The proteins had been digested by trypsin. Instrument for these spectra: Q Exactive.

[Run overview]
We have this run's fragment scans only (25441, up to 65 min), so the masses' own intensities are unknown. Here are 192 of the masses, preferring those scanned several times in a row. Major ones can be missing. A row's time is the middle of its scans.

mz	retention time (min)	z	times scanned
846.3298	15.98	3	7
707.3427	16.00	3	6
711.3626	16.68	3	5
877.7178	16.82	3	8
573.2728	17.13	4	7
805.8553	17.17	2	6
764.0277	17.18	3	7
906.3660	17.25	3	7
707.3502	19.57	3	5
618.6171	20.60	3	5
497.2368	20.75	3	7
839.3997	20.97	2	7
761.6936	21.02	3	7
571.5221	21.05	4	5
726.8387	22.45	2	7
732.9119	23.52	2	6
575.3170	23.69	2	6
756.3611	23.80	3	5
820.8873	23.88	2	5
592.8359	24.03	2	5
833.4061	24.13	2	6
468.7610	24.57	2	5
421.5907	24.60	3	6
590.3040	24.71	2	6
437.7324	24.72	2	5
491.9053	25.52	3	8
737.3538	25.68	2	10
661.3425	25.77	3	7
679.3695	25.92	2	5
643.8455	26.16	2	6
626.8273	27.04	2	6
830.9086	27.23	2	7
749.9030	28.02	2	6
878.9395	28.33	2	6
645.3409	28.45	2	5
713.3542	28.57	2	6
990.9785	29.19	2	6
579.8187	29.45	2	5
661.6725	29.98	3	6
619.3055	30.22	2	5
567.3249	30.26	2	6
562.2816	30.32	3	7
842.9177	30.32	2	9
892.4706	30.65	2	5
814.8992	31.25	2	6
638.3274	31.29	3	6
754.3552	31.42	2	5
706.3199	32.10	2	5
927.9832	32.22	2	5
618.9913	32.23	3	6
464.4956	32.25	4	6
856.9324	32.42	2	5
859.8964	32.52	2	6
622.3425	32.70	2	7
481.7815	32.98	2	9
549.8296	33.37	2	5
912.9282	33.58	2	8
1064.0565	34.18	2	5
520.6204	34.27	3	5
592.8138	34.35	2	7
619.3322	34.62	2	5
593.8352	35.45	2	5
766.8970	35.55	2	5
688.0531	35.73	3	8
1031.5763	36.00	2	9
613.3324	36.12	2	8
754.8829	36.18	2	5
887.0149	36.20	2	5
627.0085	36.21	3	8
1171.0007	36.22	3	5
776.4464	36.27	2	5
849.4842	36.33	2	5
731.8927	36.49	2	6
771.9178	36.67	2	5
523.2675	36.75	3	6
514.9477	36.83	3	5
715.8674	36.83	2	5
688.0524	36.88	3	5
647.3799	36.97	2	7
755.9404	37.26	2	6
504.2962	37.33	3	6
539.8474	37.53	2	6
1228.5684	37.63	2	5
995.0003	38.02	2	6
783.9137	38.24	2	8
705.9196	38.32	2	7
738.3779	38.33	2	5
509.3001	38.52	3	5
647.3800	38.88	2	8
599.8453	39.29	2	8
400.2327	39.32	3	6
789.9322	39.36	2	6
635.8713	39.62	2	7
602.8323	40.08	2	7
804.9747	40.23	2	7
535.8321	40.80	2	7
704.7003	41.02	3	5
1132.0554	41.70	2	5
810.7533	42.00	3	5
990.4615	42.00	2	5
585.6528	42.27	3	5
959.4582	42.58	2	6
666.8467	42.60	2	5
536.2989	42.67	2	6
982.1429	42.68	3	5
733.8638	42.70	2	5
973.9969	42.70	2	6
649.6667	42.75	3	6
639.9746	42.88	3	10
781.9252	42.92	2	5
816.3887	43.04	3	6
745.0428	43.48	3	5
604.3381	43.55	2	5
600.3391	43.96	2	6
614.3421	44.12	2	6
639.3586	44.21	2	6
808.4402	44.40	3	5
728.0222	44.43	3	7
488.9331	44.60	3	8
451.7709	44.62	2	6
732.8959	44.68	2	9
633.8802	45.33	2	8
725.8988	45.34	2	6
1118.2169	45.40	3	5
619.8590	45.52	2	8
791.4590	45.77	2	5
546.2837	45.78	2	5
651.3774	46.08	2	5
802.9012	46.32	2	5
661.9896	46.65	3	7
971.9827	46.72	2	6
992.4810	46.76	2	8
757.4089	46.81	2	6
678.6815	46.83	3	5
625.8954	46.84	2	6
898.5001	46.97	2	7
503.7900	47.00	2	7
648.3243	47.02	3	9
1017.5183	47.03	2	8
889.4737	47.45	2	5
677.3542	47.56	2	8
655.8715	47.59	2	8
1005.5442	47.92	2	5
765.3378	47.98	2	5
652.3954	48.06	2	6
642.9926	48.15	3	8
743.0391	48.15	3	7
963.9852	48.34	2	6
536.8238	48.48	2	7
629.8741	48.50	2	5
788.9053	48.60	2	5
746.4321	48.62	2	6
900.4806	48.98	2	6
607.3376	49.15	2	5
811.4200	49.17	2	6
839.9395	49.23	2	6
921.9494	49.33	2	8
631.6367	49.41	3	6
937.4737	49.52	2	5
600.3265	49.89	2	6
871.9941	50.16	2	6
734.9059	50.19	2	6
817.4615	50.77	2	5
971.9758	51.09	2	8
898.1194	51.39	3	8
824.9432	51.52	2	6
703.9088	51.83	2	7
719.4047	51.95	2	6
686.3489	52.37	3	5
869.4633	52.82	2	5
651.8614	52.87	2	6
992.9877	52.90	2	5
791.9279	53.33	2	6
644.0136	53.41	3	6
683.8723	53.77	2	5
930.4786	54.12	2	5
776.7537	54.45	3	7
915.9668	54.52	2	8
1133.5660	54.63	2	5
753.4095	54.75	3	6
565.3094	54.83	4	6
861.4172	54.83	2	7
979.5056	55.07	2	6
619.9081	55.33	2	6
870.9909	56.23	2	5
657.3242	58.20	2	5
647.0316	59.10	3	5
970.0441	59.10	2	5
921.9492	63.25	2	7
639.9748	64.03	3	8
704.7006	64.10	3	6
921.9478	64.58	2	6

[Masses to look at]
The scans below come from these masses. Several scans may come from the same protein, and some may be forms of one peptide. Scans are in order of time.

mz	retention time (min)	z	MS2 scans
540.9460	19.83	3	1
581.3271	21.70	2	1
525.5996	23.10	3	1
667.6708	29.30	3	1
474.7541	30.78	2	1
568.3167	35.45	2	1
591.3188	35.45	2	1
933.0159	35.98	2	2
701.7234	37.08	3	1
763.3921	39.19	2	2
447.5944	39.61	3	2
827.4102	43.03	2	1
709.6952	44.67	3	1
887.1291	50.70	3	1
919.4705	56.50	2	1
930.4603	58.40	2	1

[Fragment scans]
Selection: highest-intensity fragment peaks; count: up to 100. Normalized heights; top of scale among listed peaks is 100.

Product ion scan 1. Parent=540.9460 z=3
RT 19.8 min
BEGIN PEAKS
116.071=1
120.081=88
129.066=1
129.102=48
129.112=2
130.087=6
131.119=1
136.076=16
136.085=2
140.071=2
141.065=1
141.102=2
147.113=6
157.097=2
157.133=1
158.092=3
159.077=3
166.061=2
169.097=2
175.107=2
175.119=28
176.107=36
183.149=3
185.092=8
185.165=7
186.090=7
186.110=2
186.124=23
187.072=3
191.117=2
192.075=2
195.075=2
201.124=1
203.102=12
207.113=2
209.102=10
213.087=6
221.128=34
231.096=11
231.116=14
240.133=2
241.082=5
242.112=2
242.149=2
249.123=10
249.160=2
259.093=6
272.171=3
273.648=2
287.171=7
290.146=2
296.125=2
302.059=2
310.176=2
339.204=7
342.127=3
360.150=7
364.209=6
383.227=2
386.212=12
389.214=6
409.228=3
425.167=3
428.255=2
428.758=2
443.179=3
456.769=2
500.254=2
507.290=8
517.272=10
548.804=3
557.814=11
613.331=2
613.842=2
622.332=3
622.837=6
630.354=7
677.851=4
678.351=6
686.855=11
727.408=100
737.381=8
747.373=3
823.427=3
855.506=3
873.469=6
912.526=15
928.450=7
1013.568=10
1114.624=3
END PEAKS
Marked peaks: imm(F) at 120.081; imm(R) at 129.112; internal TG-H2O at 141.065; y1-NH3 at 158.092; internal TG at 159.077; internal TT-CO at 175.107; y1 at 175.119; internal TT-H2O at 185.092; internal GK at 186.124; internal TT at 203.102; internal TE-H2O at 213.087; a2 at 221.128; internal TE at 231.096; internal EE-H2O at 241.082; internal LQ at 242.149; b2 at 249.123; internal EE at 259.093; internal TGK at 287.171; y2 at 290.146; internal PLQ at 339.204; y6++ at 364.209; y3 at 389.214; y7++ at 428.255; y7++ isotope at 428.758; y8++ at 456.769; y9++ at 507.290; y4 at 517.272; y10-H2O++ at 548.804; y10++ at 557.814; y5-NH3 at 613.331; y11++ at 622.332; y5 at 630.354; y12-H2O++ at 677.851; y12++ at 686.855; y6 at 727.408; y13++ at 737.381; y7 at 855.506; y8 at 912.526; y9 at 1013.568; y10 at 1114.624
Possible sequences:
  FTEETTGKPLQVDR | 99%

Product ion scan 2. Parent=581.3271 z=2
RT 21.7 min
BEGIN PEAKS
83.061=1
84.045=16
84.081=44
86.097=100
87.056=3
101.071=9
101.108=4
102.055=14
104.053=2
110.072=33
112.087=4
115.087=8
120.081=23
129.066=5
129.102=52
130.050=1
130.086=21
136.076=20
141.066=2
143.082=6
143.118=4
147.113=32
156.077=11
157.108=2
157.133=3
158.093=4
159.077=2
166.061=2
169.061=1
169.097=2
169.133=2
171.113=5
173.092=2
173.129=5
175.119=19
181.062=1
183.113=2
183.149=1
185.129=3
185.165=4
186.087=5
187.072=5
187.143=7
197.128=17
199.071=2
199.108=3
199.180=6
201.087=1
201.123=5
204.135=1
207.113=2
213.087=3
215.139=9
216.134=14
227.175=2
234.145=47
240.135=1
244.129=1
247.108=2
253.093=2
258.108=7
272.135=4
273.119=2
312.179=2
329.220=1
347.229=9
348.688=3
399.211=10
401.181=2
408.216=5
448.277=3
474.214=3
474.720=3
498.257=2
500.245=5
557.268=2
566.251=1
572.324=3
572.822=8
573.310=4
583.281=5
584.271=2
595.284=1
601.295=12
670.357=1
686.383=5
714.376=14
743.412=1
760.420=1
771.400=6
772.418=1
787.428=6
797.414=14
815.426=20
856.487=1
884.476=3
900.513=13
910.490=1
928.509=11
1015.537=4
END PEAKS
Marked peaks: imm(E-H2O) at 84.045; imm(K-NH3) at 84.081; imm(L/I) at 86.097; imm(K) at 101.108; imm(E) at 102.055; imm(R-NH3) at 112.087; y1-H2O at 129.102; y1-NH3 at 130.086; y1 at 147.113; internal VT-CO at 173.129; internal VT-H2O at 183.113; internal TL-CO at 187.143; internal TL-H2O at 197.128; internal VT at 201.123; internal TL at 215.139; y2-H2O at 216.134; y2 at 234.145; b2 at 272.135; y3-H2O at 329.220; y3 at 347.229; b6-H2O++ at 348.688; b7-H2O++ at 399.211; b3 at 401.181; b7++ at 408.216; y4 at 448.277; b4 at 500.245; p-H2O++ at 572.324; b5-H2O at 583.281; b5-NH3 at 584.271; b5 at 601.295; a6 at 686.383; b6 at 714.376; a7 at 787.428; b7-H2O at 797.414; b7 at 815.426; a8 at 900.513; b8-H2O at 910.490; b8 at 928.509; b9 at 1015.537
Possible sequences:
  RDEVTLTLSK | 99%

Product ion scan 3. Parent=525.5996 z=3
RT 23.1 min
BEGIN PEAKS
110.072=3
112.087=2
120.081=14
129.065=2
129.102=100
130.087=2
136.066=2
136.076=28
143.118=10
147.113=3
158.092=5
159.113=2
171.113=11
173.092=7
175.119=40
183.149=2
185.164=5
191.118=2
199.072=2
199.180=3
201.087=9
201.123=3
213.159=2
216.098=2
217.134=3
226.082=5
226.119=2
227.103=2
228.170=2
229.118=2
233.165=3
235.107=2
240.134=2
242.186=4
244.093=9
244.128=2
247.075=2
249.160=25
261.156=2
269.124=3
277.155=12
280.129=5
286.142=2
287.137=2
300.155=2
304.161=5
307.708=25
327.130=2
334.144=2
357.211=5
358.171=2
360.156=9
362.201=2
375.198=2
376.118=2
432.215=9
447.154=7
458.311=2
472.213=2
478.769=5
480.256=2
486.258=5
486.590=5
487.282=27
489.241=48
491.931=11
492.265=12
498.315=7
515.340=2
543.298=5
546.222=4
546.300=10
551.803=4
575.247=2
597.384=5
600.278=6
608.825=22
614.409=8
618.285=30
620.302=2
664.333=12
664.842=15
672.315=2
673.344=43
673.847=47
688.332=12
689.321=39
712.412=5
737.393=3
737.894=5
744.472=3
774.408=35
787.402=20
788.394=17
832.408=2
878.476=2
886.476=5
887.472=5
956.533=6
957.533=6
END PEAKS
Marked peaks: imm(R-NH3) at 112.087; y1-NH3 at 158.092; y1 at 175.119; internal EGG-H2O at 226.082; b2 at 242.186; internal EGG at 244.093; y2-NH3 at 287.137; internal EAV at 300.155; y2 at 304.161; b3 at 357.211; y3-NH3 at 358.171; y3 at 375.198; internal DME at 376.118; y4 at 432.215; internal DMEA at 447.154; y5-NH3 at 472.213; y5 at 489.241; b5-NH3 at 600.278; y6 at 618.285; b6 at 688.332; y7 at 689.321; b7 at 787.402; y8 at 788.394; b8 at 886.476
Possible sequences:
  LKDMEAVVAEGGAER | 99%

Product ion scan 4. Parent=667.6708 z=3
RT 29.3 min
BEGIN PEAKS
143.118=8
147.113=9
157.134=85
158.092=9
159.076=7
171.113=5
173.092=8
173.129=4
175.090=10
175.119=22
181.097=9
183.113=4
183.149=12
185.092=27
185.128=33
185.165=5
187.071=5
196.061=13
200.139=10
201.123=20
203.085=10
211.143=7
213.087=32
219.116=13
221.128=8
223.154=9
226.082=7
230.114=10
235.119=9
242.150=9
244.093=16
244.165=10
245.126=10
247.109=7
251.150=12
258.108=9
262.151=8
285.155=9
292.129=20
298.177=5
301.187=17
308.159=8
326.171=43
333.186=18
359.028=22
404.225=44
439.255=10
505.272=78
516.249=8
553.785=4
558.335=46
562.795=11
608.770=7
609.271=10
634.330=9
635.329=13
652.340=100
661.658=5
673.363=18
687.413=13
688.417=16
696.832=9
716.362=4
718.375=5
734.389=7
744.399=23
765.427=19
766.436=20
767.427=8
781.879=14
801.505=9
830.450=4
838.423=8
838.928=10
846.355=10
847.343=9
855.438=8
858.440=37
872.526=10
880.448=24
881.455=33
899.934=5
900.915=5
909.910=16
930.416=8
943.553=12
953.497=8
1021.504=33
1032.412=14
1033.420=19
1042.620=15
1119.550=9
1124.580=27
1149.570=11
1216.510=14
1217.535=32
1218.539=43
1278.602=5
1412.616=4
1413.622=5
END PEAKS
Marked peaks: y1 at 147.113; a2 at 185.092; b2 at 213.087; internal GLN at 285.155; a3 at 298.177; y3 at 301.187; b3-H2O at 308.159; b3 at 326.171; b4 at 439.255; y5 at 558.335; y6 at 673.363; y12++ at 696.832; y7 at 744.399; y14++ at 781.879; y15++ at 838.423; y15++ isotope at 838.928; y8 at 858.440; y9 at 1021.504; y10 at 1149.570; y11 at 1278.602
Possible sequences:
  DPILGLNEQYNADTRPGK | 99%

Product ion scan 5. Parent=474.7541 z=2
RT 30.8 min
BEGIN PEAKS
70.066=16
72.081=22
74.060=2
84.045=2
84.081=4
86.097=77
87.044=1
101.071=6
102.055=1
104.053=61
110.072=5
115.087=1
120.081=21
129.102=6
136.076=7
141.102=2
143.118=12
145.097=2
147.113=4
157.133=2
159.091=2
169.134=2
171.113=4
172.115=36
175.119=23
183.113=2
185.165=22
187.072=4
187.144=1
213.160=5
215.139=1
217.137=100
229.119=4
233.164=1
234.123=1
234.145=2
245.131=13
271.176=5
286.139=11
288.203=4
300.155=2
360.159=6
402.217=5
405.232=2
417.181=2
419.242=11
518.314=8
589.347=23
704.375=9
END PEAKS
Marked peaks: imm(V) at 72.081; imm(L/I) at 86.097; imm(M) at 104.053; internal AV-CO at 143.118; internal AV at 171.113; y1 at 175.119; internal DA at 187.072; a2 at 217.137; internal LD at 229.119; b2 at 245.131; y2-NH3 at 271.176; internal DAV at 286.139; y2 at 288.203; internal LDA at 300.155; b3 at 360.159; y3-NH3 at 402.217; internal DAVM at 417.181; y3 at 419.242; y4 at 518.314; y5 at 589.347; y6 at 704.375
Possible sequences:
  MLDAVMIR | 99%

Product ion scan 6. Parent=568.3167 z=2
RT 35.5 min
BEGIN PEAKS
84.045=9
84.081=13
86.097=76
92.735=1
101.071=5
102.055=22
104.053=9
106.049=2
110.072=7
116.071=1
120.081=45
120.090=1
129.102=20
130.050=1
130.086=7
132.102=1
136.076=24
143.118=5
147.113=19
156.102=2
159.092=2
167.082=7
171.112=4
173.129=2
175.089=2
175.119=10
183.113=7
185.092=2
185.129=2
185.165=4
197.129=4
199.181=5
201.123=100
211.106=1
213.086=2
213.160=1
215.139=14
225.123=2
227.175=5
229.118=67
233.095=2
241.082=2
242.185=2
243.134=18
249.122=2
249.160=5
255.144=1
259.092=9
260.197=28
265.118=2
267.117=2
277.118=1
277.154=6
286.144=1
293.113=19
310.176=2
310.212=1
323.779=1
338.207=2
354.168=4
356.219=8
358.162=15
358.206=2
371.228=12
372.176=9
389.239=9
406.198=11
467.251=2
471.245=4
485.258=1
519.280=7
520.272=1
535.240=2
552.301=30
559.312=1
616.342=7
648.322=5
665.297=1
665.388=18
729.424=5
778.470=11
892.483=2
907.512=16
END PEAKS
Marked peaks: imm(E-H2O) at 84.045; imm(K-NH3) at 84.081; imm(L/I) at 86.097; imm(E) at 102.055; y1-H2O at 129.102; y1-NH3 at 130.086; imm(Y) at 136.076; y1 at 147.113; internal LI-CO at 199.181; a2 at 201.123; b2-H2O at 211.106; internal EL-CO at 215.139; internal EL-H2O at 225.123; internal LI at 227.175; b2 at 229.118; internal EE-H2O at 241.082; y2-H2O at 242.185; internal EL at 243.134; internal IY-CO at 249.160; internal EE at 259.092; y2 at 260.197; internal YE-CO at 265.118; internal IY at 277.154; internal YE at 293.113; internal ELI-H2O at 338.207; internal EEL-H2O at 354.168; internal ELI at 356.219; b3 at 358.162; y3-H2O at 371.228; internal EEL at 372.176; y3 at 389.239; internal IYE at 406.198; b4 at 471.245; internal EELI at 485.258; internal ELIY at 519.280; y4 at 552.301; p-H2O++ at 559.312; y5 at 665.388; y6 at 778.470; y7 at 907.512
Possible sequences:
  VEELIYELK | 99%

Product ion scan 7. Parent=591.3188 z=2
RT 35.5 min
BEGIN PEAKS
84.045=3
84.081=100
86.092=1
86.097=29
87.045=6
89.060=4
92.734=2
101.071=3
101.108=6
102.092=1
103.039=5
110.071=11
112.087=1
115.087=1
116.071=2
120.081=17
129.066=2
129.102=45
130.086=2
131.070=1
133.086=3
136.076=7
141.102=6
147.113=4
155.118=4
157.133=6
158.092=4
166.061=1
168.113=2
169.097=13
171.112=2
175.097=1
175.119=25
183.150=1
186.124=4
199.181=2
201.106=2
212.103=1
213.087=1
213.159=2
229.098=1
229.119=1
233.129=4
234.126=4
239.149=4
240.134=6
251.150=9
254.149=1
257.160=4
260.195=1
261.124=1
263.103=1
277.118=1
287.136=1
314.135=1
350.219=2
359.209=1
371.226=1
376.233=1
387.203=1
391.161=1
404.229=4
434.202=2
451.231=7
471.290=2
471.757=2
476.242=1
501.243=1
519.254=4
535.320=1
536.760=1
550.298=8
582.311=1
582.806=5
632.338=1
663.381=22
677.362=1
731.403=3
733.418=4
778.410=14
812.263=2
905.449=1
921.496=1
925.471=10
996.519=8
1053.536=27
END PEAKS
Marked peaks: imm(E-H2O) at 84.045; imm(K-NH3) at 84.081; imm(L/I) at 86.097; internal GA-CO at 101.071; a1 at 101.108; imm(R-NH3) at 112.087; imm(F) at 120.081; internal GA at 129.066; y1-NH3 at 158.092; b2-H2O at 168.113; b2-NH3 at 169.097; y1 at 175.119; b2 at 186.124; internal LV at 213.159; internal DL at 229.119; b3-H2O at 239.149; b3-NH3 at 240.134; b3 at 257.160; internal FD at 263.103; internal FE at 277.118; y2-NH3 at 287.136; a4 at 376.233; b4-NH3 at 387.203; internal GAFD at 391.161; b4 at 404.229; y3-NH3 at 434.202; y3 at 451.231; b5-H2O at 501.243; b5 at 519.254; y4 at 550.298; p-H2O++ at 582.311; p-NH3++ at 582.806; b6 at 632.338; y5 at 663.381; b7 at 731.403; y6 at 778.410; y7 at 925.471; y8 at 996.519; y9 at 1053.536
Possible sequences:
  KGAFDLVFER | 99%

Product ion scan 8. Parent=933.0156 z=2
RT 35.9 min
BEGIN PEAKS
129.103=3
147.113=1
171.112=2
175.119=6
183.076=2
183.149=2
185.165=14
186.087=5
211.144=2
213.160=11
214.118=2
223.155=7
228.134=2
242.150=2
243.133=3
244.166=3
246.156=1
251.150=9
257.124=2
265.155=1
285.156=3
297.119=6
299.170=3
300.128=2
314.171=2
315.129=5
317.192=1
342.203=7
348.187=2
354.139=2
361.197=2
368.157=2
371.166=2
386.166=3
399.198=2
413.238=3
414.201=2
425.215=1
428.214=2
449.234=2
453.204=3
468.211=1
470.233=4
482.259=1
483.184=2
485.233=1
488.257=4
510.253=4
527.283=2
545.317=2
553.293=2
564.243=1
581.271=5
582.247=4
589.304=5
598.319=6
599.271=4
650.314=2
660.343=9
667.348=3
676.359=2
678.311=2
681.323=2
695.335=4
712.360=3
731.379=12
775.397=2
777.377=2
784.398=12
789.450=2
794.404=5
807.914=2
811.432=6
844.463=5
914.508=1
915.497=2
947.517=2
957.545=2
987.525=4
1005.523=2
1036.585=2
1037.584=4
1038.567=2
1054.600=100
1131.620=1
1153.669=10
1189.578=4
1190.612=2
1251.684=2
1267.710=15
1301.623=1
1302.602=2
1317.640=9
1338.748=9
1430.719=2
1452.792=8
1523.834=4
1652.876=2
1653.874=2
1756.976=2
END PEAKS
Marked peaks: y1 at 175.119; internal PL-CO at 183.149; a2 at 185.165; internal AN at 186.087; internal PL at 211.144; b2 at 213.160; internal NV at 214.118; internal IE at 243.133; y2 at 246.156; internal ANA at 257.124; internal ANV at 285.156; internal EAN-H2O at 297.119; internal NAN at 300.128; internal IEA at 314.171; internal EAN at 315.129; y3 at 317.192; b3 at 342.203; internal ANAN at 371.166; internal EANA at 386.166; internal NANV at 399.198; b4 at 413.238; internal IEAN at 428.214; y5 at 488.257; b5-NH3 at 510.253; b5 at 527.283; y6 at 589.304; b6 at 598.319; y7 at 660.343; b7-NH3 at 695.335; b7 at 712.360; y8 at 731.379; b8-NH3 at 794.404; b8 at 811.432; y9 at 844.463; y10 at 957.545; y11-H2O at 1036.585; y11 at 1054.600; y12 at 1153.669; y13 at 1267.710; y14 at 1338.748; y15 at 1452.792; y16 at 1523.834; y17 at 1652.876; y17 isotope at 1653.874
Possible sequences:
  VIEANANVPLLAATGNAAR | 99%

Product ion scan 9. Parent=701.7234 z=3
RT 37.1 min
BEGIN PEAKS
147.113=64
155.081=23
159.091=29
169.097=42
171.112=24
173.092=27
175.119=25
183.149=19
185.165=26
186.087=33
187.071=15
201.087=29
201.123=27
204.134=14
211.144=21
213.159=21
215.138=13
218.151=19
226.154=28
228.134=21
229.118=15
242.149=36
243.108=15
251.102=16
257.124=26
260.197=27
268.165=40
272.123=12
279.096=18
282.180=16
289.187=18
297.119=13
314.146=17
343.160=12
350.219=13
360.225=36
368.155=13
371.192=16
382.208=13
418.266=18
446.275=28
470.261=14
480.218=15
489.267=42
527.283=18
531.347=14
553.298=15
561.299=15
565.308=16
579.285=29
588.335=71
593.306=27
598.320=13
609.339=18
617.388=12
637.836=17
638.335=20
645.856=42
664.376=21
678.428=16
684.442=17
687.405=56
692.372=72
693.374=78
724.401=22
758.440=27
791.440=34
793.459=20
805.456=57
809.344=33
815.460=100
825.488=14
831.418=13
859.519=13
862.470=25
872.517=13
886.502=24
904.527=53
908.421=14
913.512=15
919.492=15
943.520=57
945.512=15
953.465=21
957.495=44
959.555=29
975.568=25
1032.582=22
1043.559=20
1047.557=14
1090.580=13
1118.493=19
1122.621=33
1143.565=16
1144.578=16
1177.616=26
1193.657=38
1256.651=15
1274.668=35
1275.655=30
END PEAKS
Marked peaks: -
Possible sequences: unidentified

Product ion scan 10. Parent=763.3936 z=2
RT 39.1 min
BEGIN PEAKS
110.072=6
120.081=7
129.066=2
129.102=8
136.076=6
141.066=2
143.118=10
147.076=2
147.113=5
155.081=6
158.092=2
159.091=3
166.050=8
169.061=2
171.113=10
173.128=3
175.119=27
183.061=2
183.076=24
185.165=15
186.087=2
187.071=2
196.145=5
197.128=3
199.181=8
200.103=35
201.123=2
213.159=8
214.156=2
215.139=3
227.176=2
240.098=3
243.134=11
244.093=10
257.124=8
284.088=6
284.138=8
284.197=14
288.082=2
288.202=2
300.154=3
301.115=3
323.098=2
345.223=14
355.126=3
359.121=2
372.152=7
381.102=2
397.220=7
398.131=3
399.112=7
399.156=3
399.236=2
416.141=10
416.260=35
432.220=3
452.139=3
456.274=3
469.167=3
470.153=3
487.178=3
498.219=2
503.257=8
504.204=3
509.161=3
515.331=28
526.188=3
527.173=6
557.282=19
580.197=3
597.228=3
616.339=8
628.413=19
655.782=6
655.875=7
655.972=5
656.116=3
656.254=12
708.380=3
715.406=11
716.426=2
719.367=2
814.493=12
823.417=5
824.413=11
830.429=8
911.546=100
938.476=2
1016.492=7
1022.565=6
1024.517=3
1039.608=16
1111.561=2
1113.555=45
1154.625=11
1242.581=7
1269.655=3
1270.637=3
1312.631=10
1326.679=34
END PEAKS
Marked peaks: a2 at 143.118; y1-NH3 at 158.092; b2 at 171.113; y1 at 175.119; b3 at 284.197; y4 at 432.220; internal PGEDV at 498.219; y5 at 503.257; y11++ at 557.282; y6 at 616.339; y7 at 715.406; y8 at 830.429; y10 at 1016.492; y11 at 1113.555; y12 at 1242.581
Possible sequences:
  GLIEPGEDVLAAADR | 99%

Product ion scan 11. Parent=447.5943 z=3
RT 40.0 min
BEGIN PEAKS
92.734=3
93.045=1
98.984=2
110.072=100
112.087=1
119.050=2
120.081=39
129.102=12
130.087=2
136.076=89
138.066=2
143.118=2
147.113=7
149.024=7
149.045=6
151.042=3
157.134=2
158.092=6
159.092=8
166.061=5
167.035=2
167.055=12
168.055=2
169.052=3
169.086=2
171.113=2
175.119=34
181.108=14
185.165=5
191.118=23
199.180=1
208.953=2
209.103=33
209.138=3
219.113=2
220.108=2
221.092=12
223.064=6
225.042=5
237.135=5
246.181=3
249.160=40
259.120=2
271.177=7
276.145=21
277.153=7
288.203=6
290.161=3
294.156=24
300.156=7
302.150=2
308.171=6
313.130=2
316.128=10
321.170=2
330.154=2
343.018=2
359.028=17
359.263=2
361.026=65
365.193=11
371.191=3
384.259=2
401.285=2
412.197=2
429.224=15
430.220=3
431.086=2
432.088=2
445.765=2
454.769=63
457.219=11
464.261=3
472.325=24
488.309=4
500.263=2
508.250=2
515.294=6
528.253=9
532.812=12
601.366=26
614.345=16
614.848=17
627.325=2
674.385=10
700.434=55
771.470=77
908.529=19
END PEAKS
Marked peaks: imm(H) at 110.072; imm(R-NH3) at 112.087; imm(Y) at 136.076; internal AV-CO at 143.118; y1-NH3 at 158.092; internal AV at 171.113; y1 at 175.119; internal HA-CO at 181.108; internal HA at 209.103; internal VH-CO at 209.138; internal YG at 221.092; internal VH at 237.135; a2 at 249.160; y2-NH3 at 271.177; b2 at 277.153; y2 at 288.203; internal GVH at 294.156; internal AVE at 300.156; internal VHA at 308.171; b6++ at 321.170; internal GVHA at 365.193; internal AVEA at 371.191; y3-NH3 at 384.259; y3 at 401.285; y8-H2O++ at 445.765; y8++ at 454.769; internal YGVH at 457.219; y4 at 472.325; y10++ at 532.812; y5 at 601.366; y11++ at 614.345; y11++ isotope at 614.848; y6 at 700.434; y7 at 771.470; y8 at 908.529
Possible sequences:
  IYGVHAVEALLR | 99%

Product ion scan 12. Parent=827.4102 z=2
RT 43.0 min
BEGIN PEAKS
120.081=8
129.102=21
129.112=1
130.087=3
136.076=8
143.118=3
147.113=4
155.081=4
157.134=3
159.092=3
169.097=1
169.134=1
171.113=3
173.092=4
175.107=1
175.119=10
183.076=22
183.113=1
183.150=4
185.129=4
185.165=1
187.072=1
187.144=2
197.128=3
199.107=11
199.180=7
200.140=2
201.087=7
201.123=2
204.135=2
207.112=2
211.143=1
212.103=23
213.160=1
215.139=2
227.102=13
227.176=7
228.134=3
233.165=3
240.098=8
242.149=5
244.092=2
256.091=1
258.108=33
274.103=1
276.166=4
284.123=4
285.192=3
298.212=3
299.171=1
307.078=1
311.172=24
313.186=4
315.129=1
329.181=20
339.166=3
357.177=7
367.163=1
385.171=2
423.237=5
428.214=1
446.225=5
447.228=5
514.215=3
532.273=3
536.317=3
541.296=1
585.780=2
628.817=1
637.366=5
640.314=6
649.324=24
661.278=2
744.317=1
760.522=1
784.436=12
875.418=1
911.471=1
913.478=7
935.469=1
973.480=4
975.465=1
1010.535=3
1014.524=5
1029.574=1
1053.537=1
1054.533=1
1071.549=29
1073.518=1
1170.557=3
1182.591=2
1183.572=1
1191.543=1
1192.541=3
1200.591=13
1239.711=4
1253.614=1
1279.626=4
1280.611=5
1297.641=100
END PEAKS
Marked peaks: imm(F) at 120.081; internal VP-CO at 169.134; a2 at 173.092; y1 at 175.119; b2-H2O at 183.076; internal EG at 187.072; internal TL-CO at 187.144; internal VP at 197.128; internal PE-CO at 199.107; b2 at 201.087; internal TL at 215.139; internal PE at 227.102; internal AGV at 228.134; b3-H2O at 240.098; b3 at 258.108; y2 at 276.166; internal PEG at 284.123; a4 at 329.181; b4-H2O at 339.166; b4 at 357.177; internal PEGT at 385.171; y3 at 423.237; internal PEGTE at 514.215; y4 at 536.317; y5 at 637.366; y11-H2O++ at 640.314; y11++ at 649.324; internal PEGTEF at 661.278; y6 at 784.436; y7 at 913.478; y8 at 1014.524; y9-H2O at 1053.537; y9-H2O isotope at 1054.533; y9 at 1071.549; y10-NH3 at 1183.572; y10 at 1200.591; y11-H2O at 1279.626; y11-NH3 at 1280.611; y11 at 1297.641
Possible sequences:
  EAGVPEGTEFTLFTR | 99%

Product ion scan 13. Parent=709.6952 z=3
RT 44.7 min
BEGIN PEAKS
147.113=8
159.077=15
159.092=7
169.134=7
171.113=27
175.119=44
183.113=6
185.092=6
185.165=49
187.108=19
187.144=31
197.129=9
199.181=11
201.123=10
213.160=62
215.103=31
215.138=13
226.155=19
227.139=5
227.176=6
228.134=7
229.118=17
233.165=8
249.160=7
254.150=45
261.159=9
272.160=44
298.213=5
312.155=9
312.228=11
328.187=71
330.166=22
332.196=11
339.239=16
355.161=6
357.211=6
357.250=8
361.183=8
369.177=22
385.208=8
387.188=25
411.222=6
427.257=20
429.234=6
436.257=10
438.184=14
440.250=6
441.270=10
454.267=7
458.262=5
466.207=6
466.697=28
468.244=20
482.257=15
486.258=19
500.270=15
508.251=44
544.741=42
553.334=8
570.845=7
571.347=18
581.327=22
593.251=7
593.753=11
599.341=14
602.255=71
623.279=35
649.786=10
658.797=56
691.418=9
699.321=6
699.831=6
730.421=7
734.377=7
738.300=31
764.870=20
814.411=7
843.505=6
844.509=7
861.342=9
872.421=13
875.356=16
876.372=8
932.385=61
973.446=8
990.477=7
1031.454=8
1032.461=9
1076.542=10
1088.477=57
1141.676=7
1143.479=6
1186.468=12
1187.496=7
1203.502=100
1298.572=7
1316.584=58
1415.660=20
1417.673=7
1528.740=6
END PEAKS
Marked peaks: internal GT at 159.077; b2 at 171.113; y1 at 175.119; internal VI-CO at 185.165; internal DV-CO at 187.108; internal TL-CO at 187.144; internal TL-H2O at 197.129; internal LD-CO at 201.123; internal VI at 213.160; internal DV at 215.103; internal TL at 215.138; internal LD at 229.118; b3-H2O at 254.150; b3 at 272.160; internal TLD-H2O at 312.155; internal VIV at 312.228; internal LDV at 328.187; internal TLD at 330.166; y3 at 361.183; internal VLN(deam)G at 385.208; internal GTLD at 387.188; internal DVIV at 427.257; internal TLDV at 429.234; y7++ at 438.184; internal LDVI at 441.270; y8++ at 466.697; b5-H2O at 482.257; b5 at 500.270; y4 at 508.251; y10++ at 544.741; a6 at 571.347; b6-H2O at 581.327; y11-H2O++ at 593.251; b6 at 599.341; y11++ at 602.255; y5 at 623.279; y12-H2O++ at 649.786; y12++ at 658.797; y13-H2O++ at 699.321; y6 at 738.300; y14++ at 764.870; y15++ at 814.411; y7 at 875.356; y8 at 932.385; y9 at 1031.454; y9 isotope at 1032.461; y10 at 1088.477; y11-NH3 at 1186.468; y11 at 1203.502; y12-H2O at 1298.572; y12 at 1316.584; y13 at 1415.660; y14 at 1528.740
Possible sequences:
  IGTLDVIVLN(deam)GVGHDDFADR | 98%

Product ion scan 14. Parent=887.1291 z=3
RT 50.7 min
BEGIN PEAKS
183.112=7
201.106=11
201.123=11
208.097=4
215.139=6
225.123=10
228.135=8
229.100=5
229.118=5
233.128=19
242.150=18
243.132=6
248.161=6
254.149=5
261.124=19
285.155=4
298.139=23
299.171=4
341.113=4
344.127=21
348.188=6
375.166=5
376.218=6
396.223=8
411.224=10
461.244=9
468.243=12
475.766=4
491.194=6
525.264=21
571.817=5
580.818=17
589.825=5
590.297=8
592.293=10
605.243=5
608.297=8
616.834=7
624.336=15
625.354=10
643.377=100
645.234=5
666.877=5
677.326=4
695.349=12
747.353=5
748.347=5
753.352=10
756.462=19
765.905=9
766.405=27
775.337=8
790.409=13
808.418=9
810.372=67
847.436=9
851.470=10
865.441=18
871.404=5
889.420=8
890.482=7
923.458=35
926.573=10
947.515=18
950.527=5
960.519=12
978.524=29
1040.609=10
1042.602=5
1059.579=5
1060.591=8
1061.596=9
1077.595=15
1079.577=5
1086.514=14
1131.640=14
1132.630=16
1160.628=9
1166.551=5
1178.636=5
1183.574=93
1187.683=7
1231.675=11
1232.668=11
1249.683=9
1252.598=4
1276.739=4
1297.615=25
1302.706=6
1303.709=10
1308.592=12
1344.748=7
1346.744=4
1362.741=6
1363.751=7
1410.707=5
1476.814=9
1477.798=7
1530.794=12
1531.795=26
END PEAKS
Marked peaks: internal SI-H2O at 183.112; internal SI at 201.123; a2 at 215.139; b2-H2O at 225.123; internal LN at 228.135; internal VE at 229.118; internal PY-CO at 233.128; b2 at 243.132; internal PY at 261.124; internal ALN at 299.171; internal NPY at 375.166; internal ALNP at 396.223; y4 at 461.244; b11-H2O++ at 580.818; b11++ at 589.825; y5 at 590.297; y10++ at 592.293; b5 at 608.297; b12++ at 625.354; b6-H2O at 677.326; b6 at 695.349; y6 at 753.352; b7-H2O at 790.409; b7 at 808.418; y7 at 810.372; b8-H2O at 847.436; b8 at 865.441; y8 at 923.458; a9 at 950.527; b9-H2O at 960.519; b9 at 978.524; b10-H2O at 1059.579; b10 at 1077.595; y9 at 1086.514; b11-H2O at 1160.628; y10-NH3 at 1166.551; b11 at 1178.636; y10 at 1183.574; b12-H2O at 1231.675; b12-H2O isotope at 1232.668; b12 at 1249.683; y11 at 1297.615; b13-H2O at 1344.748; b13 at 1362.741; b13 isotope at 1363.751; y12 at 1410.707; b14 at 1476.814
Possible sequences:
  ELVEHSIGLVTALNPYIGYENATR | 99%
Likely interfering peptide: LQPMDFNGIIPGLQTK [z=2] - b2 at 242.150; y2 at 248.161; y3 at 376.218; y6 at 643.377; y7 at 756.462; y10 at 1040.609; y11 at 1187.683; y12 at 1302.706; y14 at 1530.794

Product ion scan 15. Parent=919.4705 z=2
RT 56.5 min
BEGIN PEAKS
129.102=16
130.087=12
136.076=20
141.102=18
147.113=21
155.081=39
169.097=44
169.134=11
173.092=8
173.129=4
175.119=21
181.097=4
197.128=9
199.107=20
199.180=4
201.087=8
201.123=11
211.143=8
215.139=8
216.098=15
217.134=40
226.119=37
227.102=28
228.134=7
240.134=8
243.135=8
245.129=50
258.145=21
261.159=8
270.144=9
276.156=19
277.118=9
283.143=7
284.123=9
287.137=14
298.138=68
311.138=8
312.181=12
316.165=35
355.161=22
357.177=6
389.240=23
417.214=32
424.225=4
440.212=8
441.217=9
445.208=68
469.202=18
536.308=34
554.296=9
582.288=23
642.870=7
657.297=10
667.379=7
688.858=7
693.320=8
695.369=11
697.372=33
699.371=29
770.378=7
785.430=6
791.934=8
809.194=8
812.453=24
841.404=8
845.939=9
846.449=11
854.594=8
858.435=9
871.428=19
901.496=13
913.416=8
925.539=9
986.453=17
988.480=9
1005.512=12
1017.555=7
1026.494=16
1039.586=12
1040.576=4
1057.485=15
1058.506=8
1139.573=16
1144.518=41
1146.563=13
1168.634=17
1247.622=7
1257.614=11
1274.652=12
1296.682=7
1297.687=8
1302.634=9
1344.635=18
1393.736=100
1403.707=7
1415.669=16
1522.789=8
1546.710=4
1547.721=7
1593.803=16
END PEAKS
Marked peaks: y1-H2O at 129.102; y1-NH3 at 130.087; imm(Y) at 136.076; internal PA-CO at 141.102; y1 at 147.113; internal PA at 169.097; internal AE-CO at 173.092; internal EP-CO at 199.107; internal AE at 201.087; internal IE-CO at 215.139; a2 at 217.134; internal PQ at 226.119; internal EP at 227.102; internal NI at 228.134; internal IE at 243.135; b2 at 245.129; y2-H2O at 258.145; internal FI at 261.159; y2 at 276.156; internal YF-CO at 283.143; internal PAE at 298.138; internal YF at 311.138; b3 at 316.165; internal EPQ at 355.161; internal ENI at 357.177; y3 at 389.240; a4 at 417.214; internal LYF at 424.225; b4 at 445.208; internal PQEN at 469.202; y4 at 536.308; internal PQENI at 582.288; y11-NH3++ at 688.858; internal PQENIL at 695.369; y11++ at 697.372; y5 at 699.371; y6 at 812.453; y14++ at 845.939; y7 at 925.539; b9 at 1026.494; y8 at 1039.586; b10 at 1139.573; y9 at 1168.634; y10 at 1296.682; y10 isotope at 1297.687; b11 at 1302.634; y11 at 1393.736; y12 at 1522.789; y13 at 1593.803
Possible sequences:
  FPAEPQENILYFIEK | 99%

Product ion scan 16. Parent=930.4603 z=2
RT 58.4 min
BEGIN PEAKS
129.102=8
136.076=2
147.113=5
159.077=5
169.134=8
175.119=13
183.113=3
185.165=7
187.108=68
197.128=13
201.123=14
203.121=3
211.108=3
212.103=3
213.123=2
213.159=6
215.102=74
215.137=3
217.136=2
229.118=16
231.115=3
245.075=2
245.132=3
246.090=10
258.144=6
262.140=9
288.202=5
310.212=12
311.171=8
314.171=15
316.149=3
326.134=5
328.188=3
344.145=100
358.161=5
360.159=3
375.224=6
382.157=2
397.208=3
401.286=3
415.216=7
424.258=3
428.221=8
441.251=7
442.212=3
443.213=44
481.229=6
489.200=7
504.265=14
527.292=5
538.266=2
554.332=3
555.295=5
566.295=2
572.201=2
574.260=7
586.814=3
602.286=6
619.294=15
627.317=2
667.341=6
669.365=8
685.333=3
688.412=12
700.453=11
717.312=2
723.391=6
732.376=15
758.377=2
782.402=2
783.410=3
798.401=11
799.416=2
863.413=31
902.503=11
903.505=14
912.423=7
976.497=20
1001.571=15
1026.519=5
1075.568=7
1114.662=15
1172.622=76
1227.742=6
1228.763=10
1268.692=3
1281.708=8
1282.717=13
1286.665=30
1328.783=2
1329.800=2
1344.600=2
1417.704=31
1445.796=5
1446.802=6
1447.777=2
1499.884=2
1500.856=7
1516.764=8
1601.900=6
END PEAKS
Marked peaks: y1-H2O at 129.102; y1 at 147.113; internal PV-CO at 169.134; internal VI-CO at 185.165; a2 at 187.108; internal PV at 197.128; internal VE-CO at 201.123; internal VM-CO at 203.121; internal VE-H2O at 211.108; internal NP at 212.103; internal VI at 213.159; b2 at 215.102; internal IM-CO at 217.136; internal VE at 229.118; internal VM at 231.115; internal DE at 245.075; internal IM at 245.132; internal MN at 246.090; y2 at 262.140; internal PVI at 310.212; internal NPV at 311.171; a3 at 316.149; b3-H2O at 326.134; internal VEV at 328.188; b3 at 344.145; internal LDE at 358.161; internal EVM at 360.159; y3 at 375.224; a4 at 415.216; internal NPVI at 424.258; internal PVIM at 441.251; internal VMNP at 442.212; b4 at 443.213; internal MLDE at 489.200; y4 at 504.265; internal PVIML at 554.332; y10++ at 586.814; y5 at 619.294; internal PVIMLD at 669.365; y6 at 732.376; y7 at 863.413; y8 at 976.497; y9 at 1075.568; y10 at 1172.622; y11 at 1286.665; y12 at 1417.704; y13 at 1516.764
Possible sequences:
  DVEVMNPVIMLDEIDK | 99%

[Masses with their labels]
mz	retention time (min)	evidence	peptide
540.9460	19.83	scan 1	FTEETTGKPLQVDR
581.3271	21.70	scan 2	RDEVTLTLSK
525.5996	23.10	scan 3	LKDMEAVVAEGGAER
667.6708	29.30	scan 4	DPILGLNEQYNADTRPGK
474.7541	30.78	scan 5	MLDAVMIR
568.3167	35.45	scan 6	VEELIYELK
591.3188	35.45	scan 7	KGAFDLVFER
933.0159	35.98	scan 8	VIEANANVPLLAATGNAAR
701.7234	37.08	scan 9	unknown
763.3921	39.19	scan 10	GLIEPGEDVLAAADR
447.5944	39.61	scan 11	IYGVHAVEALLR
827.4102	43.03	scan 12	EAGVPEGTEFTLFTR
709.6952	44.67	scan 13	IGTLDVIVLN(deam)GVGHDDFADR
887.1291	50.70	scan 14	ELVEHSIGLVTALNPYIGYENATR
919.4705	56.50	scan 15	FPAEPQENILYFIEK
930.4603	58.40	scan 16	DVEVMNPVIMLDEIDK